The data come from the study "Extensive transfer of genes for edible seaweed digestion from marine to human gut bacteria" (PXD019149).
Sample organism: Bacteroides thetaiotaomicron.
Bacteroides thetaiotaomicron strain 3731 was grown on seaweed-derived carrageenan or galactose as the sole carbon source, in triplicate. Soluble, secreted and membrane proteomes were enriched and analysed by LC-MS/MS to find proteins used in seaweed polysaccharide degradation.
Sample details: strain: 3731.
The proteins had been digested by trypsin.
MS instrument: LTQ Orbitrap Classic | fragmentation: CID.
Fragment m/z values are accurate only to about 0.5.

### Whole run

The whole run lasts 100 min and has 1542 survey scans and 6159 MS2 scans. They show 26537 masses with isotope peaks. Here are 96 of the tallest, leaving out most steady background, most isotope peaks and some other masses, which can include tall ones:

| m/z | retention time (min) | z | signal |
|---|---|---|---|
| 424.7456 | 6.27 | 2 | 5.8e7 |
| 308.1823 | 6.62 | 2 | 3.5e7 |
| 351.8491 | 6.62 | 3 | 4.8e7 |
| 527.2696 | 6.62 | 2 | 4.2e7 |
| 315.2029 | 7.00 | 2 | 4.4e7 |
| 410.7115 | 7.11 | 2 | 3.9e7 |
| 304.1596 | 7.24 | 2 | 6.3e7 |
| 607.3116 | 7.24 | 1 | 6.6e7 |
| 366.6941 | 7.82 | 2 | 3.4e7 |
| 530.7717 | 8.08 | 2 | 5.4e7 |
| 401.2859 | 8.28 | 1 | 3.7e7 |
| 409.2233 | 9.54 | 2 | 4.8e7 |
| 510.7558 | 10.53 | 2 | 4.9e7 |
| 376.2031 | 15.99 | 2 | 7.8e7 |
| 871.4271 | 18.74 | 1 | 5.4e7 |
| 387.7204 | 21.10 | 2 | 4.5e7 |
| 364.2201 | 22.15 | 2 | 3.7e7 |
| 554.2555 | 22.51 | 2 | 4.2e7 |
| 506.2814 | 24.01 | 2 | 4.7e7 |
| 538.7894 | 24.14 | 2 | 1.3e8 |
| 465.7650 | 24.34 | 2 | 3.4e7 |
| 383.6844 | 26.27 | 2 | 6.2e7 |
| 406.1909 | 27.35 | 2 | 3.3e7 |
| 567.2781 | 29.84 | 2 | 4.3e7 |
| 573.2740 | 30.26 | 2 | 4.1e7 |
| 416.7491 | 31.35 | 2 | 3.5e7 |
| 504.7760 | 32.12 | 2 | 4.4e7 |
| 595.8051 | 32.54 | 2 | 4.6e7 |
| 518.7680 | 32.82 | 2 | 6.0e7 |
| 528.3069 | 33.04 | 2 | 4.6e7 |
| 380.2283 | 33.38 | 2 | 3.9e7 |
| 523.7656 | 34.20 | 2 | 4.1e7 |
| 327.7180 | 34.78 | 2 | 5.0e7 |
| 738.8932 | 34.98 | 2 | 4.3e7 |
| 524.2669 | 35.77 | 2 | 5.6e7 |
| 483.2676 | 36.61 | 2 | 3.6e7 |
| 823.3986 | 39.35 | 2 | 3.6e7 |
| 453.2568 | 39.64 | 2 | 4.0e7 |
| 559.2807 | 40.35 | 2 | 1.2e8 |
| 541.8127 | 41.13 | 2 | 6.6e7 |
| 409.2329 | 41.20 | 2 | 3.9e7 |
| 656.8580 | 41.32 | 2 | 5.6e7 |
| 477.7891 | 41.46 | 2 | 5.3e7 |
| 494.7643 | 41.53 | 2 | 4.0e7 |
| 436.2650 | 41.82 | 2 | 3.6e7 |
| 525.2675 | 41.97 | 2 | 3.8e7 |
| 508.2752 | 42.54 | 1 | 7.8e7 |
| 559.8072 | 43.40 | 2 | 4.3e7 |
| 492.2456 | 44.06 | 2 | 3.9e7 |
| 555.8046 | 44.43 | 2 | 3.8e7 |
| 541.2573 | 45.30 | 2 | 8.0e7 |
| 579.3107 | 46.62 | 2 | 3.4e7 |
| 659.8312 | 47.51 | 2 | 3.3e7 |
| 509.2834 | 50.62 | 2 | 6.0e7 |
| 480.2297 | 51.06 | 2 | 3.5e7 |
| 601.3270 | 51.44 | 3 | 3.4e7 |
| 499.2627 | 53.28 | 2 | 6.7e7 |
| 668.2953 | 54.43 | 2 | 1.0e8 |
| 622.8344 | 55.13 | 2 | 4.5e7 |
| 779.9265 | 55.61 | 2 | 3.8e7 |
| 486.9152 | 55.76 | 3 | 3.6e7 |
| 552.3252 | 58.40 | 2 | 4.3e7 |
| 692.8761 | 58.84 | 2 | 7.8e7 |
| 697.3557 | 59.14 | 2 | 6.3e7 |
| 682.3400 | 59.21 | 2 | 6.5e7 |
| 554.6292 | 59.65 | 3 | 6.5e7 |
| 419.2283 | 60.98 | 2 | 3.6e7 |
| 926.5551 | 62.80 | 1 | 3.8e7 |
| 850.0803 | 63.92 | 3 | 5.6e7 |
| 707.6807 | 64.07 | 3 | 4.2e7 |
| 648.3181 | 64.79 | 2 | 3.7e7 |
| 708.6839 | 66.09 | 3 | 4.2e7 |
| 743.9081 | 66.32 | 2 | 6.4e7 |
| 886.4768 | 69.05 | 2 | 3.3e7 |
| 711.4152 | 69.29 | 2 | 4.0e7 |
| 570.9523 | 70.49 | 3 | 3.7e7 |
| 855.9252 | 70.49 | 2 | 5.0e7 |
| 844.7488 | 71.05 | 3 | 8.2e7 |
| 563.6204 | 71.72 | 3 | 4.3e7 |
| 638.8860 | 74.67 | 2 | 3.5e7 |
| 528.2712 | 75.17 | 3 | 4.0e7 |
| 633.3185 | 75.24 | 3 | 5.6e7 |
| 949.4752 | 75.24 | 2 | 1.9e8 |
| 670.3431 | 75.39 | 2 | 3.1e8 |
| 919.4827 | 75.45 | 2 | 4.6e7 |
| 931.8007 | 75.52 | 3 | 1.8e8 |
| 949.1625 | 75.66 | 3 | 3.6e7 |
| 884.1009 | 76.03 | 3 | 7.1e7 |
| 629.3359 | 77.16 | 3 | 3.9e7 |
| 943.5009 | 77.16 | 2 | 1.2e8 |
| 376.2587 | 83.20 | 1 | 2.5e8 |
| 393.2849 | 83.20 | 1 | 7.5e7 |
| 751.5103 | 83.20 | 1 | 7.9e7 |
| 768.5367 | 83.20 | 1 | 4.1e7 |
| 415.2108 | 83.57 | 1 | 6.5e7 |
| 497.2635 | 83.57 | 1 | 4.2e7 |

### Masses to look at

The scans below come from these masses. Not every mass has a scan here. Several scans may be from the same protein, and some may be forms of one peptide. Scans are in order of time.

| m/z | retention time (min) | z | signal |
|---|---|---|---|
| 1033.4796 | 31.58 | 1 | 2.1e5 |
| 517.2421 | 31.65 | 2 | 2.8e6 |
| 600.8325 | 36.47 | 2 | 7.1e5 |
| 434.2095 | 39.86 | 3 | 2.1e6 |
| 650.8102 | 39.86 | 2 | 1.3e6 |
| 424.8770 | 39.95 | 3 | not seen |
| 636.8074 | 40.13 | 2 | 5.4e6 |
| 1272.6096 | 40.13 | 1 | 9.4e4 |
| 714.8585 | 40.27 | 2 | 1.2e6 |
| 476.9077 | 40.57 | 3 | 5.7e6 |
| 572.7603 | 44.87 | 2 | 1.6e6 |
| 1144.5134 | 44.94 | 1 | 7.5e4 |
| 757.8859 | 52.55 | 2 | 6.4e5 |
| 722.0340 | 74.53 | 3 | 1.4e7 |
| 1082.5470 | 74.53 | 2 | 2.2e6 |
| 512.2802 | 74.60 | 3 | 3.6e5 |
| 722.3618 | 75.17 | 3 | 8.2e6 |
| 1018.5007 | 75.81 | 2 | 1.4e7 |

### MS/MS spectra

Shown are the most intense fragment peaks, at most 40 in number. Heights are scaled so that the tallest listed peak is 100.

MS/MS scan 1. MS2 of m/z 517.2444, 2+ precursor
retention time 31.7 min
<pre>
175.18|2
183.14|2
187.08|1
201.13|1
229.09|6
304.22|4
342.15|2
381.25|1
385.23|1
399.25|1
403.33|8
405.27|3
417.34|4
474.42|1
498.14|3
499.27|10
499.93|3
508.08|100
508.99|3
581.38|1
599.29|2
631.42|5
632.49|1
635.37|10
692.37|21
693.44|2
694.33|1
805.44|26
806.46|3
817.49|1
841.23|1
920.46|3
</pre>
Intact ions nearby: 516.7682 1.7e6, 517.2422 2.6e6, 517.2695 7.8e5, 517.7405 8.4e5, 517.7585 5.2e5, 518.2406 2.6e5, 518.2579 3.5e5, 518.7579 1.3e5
Best hit: IDLGN(deam)DTER
How sure: 95%
From: PorT family protein (BatF92_23910, A0A139KJU6)
Marked peaks: 175.18 is y1, 229.09 is b2, 304.22 is y2, 381.25 is b4-H2O, 399.25 is b4, 403.33 is y7(2+), 405.27 is y3, 508.08 is p-H2O(2+), 635.37 is y5, 692.37 is y6, 693.44 is y6 iso1, 805.44 is y7, 806.46 is y7 iso1, 920.46 is y8

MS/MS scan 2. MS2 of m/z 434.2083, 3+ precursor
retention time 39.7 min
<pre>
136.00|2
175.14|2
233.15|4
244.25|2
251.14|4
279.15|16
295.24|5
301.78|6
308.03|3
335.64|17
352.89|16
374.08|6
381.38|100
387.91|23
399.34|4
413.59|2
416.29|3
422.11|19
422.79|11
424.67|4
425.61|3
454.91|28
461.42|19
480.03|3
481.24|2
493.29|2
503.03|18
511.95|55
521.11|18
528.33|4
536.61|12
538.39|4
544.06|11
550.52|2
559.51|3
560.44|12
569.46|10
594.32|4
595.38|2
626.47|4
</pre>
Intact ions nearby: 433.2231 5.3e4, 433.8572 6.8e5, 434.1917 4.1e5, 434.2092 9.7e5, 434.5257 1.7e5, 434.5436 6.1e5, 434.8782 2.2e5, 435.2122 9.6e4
Best hit: YDTFGDDALKR
How sure: 99%
From: PorT family protein (BatF92_23910, A0A139KJU6)
Marked peaks: 175.14 is y1, 251.14 is a2, 279.15 is b2, 301.78 is y5(2+), 387.91 is y7(2+), 416.29 is y3, 461.42 is y8(2+), 511.95 is y9(2+), 560.44 is y10-H2O(2+), 569.46 is y10(2+)

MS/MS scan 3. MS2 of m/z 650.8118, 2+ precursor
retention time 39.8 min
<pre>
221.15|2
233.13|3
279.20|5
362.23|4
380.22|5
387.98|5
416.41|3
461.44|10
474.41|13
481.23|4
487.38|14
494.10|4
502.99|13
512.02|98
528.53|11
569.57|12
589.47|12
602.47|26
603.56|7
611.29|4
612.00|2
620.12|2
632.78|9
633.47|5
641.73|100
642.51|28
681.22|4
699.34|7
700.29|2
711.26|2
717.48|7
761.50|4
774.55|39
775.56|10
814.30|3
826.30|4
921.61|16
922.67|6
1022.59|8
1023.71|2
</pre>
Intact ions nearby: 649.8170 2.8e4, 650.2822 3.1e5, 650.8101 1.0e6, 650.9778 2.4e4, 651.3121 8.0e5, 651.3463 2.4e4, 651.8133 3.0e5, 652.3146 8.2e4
The same neutral mass as scan 2, at another charge and at about the same time. The peaks in common include that scan's b2, y3, y7(2+), y8(2+), y9(2+) and y10(2+).
Best hit: YDTFGDDALKR
How sure: 99%
From: PorT family protein (BatF92_23910, A0A139KJU6)
Marked peaks: 279.20 is b2, 362.23 is b3-H2O, 380.22 is b3, 387.98 is y7(2+), 416.41 is y3, 461.44 is y8(2+), 487.38 is y4, 502.99 is y9-H2O(2+), 512.02 is y9(2+), 569.57 is y10(2+), 602.47 is y5, 603.56 is y5 iso1, 641.73 is p-H2O(2+), 699.34 is b6, 700.29 is b6 iso1, 717.48 is y6, 774.55 is y7, 775.56 is y7 iso1, 814.30 is b7, 921.61 is y8, 922.67 is y8 iso1, 1022.59 is y9, 1023.71 is y9 iso1

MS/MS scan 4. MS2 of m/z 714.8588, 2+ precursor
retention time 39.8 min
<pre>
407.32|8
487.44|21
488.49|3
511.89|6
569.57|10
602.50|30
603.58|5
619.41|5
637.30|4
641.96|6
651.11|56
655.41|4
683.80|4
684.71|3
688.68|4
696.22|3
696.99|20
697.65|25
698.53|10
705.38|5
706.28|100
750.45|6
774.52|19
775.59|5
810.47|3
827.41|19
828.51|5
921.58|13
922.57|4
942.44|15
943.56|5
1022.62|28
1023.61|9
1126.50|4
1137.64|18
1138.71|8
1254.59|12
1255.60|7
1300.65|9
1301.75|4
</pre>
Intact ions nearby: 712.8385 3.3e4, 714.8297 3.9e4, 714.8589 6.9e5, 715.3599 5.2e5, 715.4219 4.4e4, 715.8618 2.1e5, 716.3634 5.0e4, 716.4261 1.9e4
Against scan 3, this peptide measures about 128.09 Da heavier. The peaks in common include that scan's y4, y5, y7, y8, y9, y9(2+) and y10(2+). Moved by the same mass: that scan's b2 to 407.32 (b3 here), b6 to 827.41 (b7 here), b7 to 942.44 (b8 here).
Best hit: KYDTFGDDALKR
How sure: 99%
From: PorT family protein (BatF92_23910, A0A139KJU6)
Marked peaks: 407.32 is b3, 487.44 is y4, 488.49 is y4 iso1, 511.89 is y9(2+), 569.57 is y10(2+), 602.50 is y5, 603.58 is y5 iso1, 637.30 is b5-H2O, 641.96 is y11-H2O(2+), 651.11 is y11(2+), 655.41 is b5, 706.28 is p-H2O(2+), 774.52 is y7, 775.59 is y7 iso1, 810.47 is b7-NH3, 827.41 is b7, 828.51 is b7 iso1, 921.58 is y8, 922.57 is y8 iso1, 942.44 is b8, 943.56 is b8 iso1, 1022.62 is y9, 1023.61 is y9 iso1, 1126.50 is b10, 1137.64 is y10, 1138.71 is y10 iso1, 1254.59 is b11, 1255.60 is b11 iso1, 1300.65 is y11, 1301.75 is y11 iso1

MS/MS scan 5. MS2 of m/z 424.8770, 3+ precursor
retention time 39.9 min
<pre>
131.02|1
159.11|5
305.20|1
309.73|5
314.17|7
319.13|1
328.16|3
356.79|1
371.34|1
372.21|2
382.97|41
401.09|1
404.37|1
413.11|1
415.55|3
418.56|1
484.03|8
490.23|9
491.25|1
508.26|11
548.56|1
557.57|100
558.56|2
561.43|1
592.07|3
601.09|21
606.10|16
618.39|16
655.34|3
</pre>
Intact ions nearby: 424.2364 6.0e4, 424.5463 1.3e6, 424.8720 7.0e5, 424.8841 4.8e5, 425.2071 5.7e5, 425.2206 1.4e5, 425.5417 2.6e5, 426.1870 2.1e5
Best hit: KYDTFGDDALK
How sure: 90%
From: PorT family protein (BatF92_23910, A0A139KJU6)
Marked peaks: 309.73 is y6(2+), 314.17 is y3-NH3, 328.16 is b5(2+), 382.97 is y7(2+), 490.23 is b4-H2O, 491.25 is b4-H2O iso1, 508.26 is b4, 618.39 is y6, 655.34 is b5

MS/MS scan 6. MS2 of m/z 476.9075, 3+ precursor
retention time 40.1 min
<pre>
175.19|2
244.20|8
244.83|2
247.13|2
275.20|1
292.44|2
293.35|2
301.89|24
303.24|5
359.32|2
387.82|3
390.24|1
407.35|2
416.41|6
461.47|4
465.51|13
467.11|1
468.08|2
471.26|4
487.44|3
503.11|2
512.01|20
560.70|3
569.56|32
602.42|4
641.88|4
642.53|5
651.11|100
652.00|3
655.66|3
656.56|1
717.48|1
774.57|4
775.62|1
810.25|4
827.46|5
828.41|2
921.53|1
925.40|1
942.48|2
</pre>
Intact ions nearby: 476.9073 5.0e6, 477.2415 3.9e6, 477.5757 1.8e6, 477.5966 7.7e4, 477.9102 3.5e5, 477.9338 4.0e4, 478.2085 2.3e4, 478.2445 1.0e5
The same neutral mass as scan 4, in a different charge state and at about the same time. Recurring here: scan 4's b8, y4, y5, y7, y8, y9(2+), y10(2+) and y11(2+).
Best hit: KYDTFGDDALKR
How sure: 99%
From: PorT family protein (BatF92_23910, A0A139KJU6)
Marked peaks: 175.19 is y1, 244.20 is y4(2+), 301.89 is y5(2+), 303.24 is y2, 387.82 is y7(2+), 416.41 is y3, 461.47 is y8(2+), 487.44 is y4, 512.01 is y9(2+), 569.56 is y10(2+), 602.42 is y5, 641.88 is y11-H2O(2+), 651.11 is y11(2+), 717.48 is y6, 774.57 is y7, 775.62 is y7 iso1, 827.46 is b7, 828.41 is b7 iso1, 921.53 is y8, 942.48 is b8

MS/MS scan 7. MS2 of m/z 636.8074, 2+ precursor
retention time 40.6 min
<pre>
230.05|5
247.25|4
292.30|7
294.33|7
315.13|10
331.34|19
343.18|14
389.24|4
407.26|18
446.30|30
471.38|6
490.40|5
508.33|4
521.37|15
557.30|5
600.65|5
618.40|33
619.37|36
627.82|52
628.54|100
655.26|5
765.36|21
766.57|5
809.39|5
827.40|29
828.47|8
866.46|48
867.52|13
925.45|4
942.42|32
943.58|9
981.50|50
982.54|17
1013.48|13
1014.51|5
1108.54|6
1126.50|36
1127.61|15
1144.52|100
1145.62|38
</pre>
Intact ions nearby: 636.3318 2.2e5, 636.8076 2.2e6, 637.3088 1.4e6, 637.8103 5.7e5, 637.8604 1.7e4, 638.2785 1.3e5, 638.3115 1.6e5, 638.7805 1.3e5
The same neutral mass as scan 5, at another charge. The peaks in common include that scan's b4, b5 and y6.
Best hit: KYDTFGDDALK
How sure: 99%
From: PorT family protein (BatF92_23910, A0A139KJU6)
Marked peaks: 292.30 is b2, 331.34 is y3, 389.24 is b3-H2O, 407.26 is b3, 446.30 is y4, 490.40 is b4-H2O, 508.33 is b4, 618.40 is y6, 627.82 is p-H2O(2+), 655.26 is b5, 765.36 is y7, 809.39 is b7-H2O, 827.40 is b7, 828.47 is b7 iso1, 866.46 is y8, 867.52 is y8 iso1, 925.45 is b8-NH3, 942.42 is b8, 943.58 is b8 iso1, 981.50 is y9, 982.54 is y9 iso1, 1013.48 is b9, 1014.51 is b9 iso1, 1108.54 is b10-H2O, 1126.50 is b10, 1127.61 is b10 iso1, 1144.52 is y10, 1145.62 is y10 iso1

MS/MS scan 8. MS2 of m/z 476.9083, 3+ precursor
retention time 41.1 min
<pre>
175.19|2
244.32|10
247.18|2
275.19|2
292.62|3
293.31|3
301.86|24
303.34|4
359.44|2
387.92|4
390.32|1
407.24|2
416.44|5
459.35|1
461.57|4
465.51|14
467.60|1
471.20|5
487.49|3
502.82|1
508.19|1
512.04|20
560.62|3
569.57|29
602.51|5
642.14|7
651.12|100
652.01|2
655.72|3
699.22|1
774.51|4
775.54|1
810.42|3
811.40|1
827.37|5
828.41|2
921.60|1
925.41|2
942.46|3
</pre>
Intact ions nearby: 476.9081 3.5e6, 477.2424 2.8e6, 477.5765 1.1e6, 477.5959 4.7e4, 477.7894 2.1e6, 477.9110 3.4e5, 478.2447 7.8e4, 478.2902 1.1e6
Same neutral mass as scan 4, at another charge. The peaks in common include scan 4's b8, y4, y5, y7, y8, y9(2+), y10(2+) and y11(2+).
Best hit: KYDTFGDDALKR
How sure: 99%
From: PorT family protein (BatF92_23910, A0A139KJU6)
Marked peaks: 175.19 is y1, 244.32 is y4(2+), 275.19 is b2-NH3, 301.86 is y5(2+), 303.34 is y2, 387.92 is y7(2+), 416.44 is y3, 461.57 is y8(2+), 487.49 is y4, 512.04 is y9(2+), 569.57 is y10(2+), 602.51 is y5, 651.12 is y11(2+), 774.51 is y7, 775.54 is y7 iso1, 810.42 is b7-NH3, 811.40 is b7-NH3 iso1, 827.37 is b7, 828.41 is b7 iso1, 921.60 is y8, 942.46 is b8

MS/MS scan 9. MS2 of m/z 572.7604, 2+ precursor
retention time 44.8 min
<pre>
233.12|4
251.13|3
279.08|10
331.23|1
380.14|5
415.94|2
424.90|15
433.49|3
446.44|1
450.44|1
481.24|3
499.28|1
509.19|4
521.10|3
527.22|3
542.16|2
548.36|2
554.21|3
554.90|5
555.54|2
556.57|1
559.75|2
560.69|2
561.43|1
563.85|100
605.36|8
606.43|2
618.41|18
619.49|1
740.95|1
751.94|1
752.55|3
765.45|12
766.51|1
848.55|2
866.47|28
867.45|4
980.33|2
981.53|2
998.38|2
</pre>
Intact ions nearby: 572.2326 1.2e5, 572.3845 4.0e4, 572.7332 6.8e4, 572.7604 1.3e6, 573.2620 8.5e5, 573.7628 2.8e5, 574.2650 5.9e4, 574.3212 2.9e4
Compared with scan 7, this peptide measures about 128.09 Da lighter. Recurring here: scan 7's y3, y6, y7, y8 and y9. Moved by the same mass: scan 7's b3 to 279.08 (b2 here), b4 to 380.14 (b3 here), b5 to 527.22 (b4 here), b10 to 998.38 (b9 here).
Best hit: YDTFGDDALK
How sure: 99%
From: PorT family protein (BatF92_23910, A0A139KJU6)
Marked peaks: 251.13 is a2, 279.08 is b2, 331.23 is y3, 380.14 is b3, 424.90 is y8-H2O(2+), 509.19 is b4-H2O, 527.22 is b4, 563.85 is p-H2O(2+), 618.41 is y6, 619.49 is y6 iso1, 765.45 is y7, 766.51 is y7 iso1, 866.47 is y8, 981.53 is y9, 998.38 is b9

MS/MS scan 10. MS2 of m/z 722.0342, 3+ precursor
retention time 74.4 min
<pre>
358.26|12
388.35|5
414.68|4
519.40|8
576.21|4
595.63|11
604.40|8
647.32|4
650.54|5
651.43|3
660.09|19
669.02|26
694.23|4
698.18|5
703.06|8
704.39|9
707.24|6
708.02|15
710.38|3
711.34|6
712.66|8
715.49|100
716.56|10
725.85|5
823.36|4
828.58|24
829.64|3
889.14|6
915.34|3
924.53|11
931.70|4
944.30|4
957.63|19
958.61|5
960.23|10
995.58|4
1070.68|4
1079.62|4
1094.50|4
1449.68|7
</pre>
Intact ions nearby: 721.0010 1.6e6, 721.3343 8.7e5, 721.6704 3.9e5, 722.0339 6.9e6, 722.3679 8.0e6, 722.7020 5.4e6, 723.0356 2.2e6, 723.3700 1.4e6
Best hit: KDGNSINAMYLELPVMAAAR
How sure: 99%
From: PorT family protein (BatF92_23910, A0A139KJU6)
Marked peaks: 358.26 is y7(2+), 388.35 is y4, 519.40 is y5, 595.63 is b11-H2O(2+), 604.40 is b11(2+), 660.09 is b12-H2O(2+), 669.02 is b12(2+), 715.49 is y7, 716.56 is y7 iso1, 828.58 is y8, 829.64 is y8 iso1, 889.14 is b16(2+), 924.53 is b17(2+), 931.70 is b9, 957.63 is y9, 958.61 is y9 iso1, 960.23 is b18(2+), 995.58 is b19(2+), 1070.68 is y10, 1094.50 is b10, 1449.68 is b13

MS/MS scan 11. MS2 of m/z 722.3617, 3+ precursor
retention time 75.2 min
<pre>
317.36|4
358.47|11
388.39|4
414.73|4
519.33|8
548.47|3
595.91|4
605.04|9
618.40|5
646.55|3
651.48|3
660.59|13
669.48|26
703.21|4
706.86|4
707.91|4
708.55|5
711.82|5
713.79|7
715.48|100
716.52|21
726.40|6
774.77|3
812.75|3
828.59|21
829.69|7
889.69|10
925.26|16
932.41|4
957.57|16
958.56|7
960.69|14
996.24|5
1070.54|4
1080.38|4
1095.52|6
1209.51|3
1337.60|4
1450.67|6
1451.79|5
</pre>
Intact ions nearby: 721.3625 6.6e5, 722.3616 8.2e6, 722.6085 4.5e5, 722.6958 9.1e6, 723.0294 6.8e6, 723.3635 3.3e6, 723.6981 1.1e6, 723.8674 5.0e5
Compared with scan 10, this peptide measures about 0.98 Da heavier. Recurring here: scan 10's b12(2+), b18(2+), y5, y7, y7(2+), y8, y9 and y10.
Best hit: KDGN(deam)SINAMYLELPVMAAAR
How sure: 80%
Also possible: KDGNSIN(deam)AMYLELPVMAAAR (15%)
From: PorT family protein (BatF92_23910, A0A139KJU6)
Marked peaks for the first candidate: 317.36 is y3, 358.47 is y7(2+), 414.73 is y8(2+), 519.33 is y5, 548.47 is b10(2+), 595.91 is b11-H2O(2+), 605.04 is b11(2+), 618.40 is y6, 660.59 is b12-H2O(2+), 669.48 is b12(2+), 715.48 is y7, 716.52 is y7 iso1, 828.59 is y8, 829.69 is y8 iso1, 889.69 is b16(2+), 925.26 is b17(2+), 932.41 is b9, 957.57 is y9, 958.56 is y9 iso1, 960.69 is b18(2+), 996.24 is b19(2+), 1070.54 is y10, 1095.52 is b10, 1337.60 is b12, 1450.67 is b13, 1451.79 is b13 iso1

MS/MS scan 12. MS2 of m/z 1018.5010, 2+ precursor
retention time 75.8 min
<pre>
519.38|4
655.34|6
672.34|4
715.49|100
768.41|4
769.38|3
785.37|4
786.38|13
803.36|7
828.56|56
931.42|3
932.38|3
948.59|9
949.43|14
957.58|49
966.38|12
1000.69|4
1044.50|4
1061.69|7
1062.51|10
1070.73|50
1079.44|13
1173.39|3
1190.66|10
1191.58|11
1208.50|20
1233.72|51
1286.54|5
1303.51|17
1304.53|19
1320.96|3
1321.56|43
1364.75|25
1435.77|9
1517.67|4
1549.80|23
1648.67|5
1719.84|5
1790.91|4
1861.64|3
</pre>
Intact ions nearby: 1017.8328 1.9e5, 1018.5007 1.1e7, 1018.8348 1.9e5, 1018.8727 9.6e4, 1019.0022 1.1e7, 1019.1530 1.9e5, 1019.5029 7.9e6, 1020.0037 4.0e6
Against scan 10, the neutral mass is about 128.09 Da lighter. Recurring here: that scan's y5, y7, y8, y9 and y10. Shifted by that mass: that scan's b9 to 803.36 (b8 here), b10 to 966.38 (b9 here), b13 to 1321.56 (b12 here).
Best hit: DGNSINAMYLELPVMAAAR
How sure: 99%
From: PorT family protein (BatF92_23910, A0A139KJU6)
Marked peaks: 519.38 is y5, 655.34 is b7-NH3, 672.34 is b7, 715.49 is y7, 785.37 is b8-H2O, 786.38 is b8-NH3, 803.36 is b8, 828.56 is y8, 949.43 is b9-NH3, 957.58 is y9, 966.38 is b9, 1062.51 is b10-NH3, 1070.73 is y10, 1079.44 is b10, 1190.66 is b11-H2O, 1191.58 is b11-NH3, 1208.50 is b11, 1233.72 is y11, 1303.51 is b12-H2O, 1304.53 is b12-NH3, 1321.56 is b12, 1364.75 is y12, 1435.77 is y13, 1517.67 is b14, 1549.80 is y14, 1648.67 is b15, 1719.84 is b16, 1790.91 is b17

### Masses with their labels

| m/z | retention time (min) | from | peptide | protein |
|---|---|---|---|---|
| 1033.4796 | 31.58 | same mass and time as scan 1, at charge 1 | IDLGN(deam)DTER | PorT family protein (A0A139KJU6) |
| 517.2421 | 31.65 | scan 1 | IDLGN(deam)DTER | PorT family protein (A0A139KJU6) |
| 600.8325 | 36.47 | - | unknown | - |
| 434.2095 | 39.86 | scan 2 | YDTFGDDALKR | PorT family protein (A0A139KJU6) |
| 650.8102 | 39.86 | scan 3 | YDTFGDDALKR | PorT family protein (A0A139KJU6) |
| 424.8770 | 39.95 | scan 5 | KYDTFGDDALK | PorT family protein (A0A139KJU6) |
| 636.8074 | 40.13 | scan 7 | KYDTFGDDALK | PorT family protein (A0A139KJU6) |
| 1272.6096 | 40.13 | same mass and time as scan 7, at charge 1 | KYDTFGDDALK | PorT family protein (A0A139KJU6) |
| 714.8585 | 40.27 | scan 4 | KYDTFGDDALKR | PorT family protein (A0A139KJU6) |
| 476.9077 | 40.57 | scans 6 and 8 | KYDTFGDDALKR | PorT family protein (A0A139KJU6) |
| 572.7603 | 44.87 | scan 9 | YDTFGDDALK | PorT family protein (A0A139KJU6) |
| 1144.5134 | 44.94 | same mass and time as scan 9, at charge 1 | YDTFGDDALK | PorT family protein (A0A139KJU6) |
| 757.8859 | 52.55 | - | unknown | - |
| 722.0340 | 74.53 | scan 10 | KDGNSINAMYLELPVMAAAR | PorT family protein (A0A139KJU6) |
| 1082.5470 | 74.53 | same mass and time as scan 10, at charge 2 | KDGNSINAMYLELPVMAAAR | PorT family protein (A0A139KJU6) |
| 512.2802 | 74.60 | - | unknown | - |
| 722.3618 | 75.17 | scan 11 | KDGN(deam)SINAMYLELPVMAAAR (site uncertain) | PorT family protein (A0A139KJU6) |
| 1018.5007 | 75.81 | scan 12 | DGNSINAMYLELPVMAAAR | PorT family protein (A0A139KJU6) |

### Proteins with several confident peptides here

- Scans 1, 2, 3, 4, 5, 6, 7, 8, 9, 10, 11 and 12: 7 peptides of PorT family protein (BatF92_23910, A0A139KJU6). These scans cover residues 76-95 and 122-142 of its 190 residues.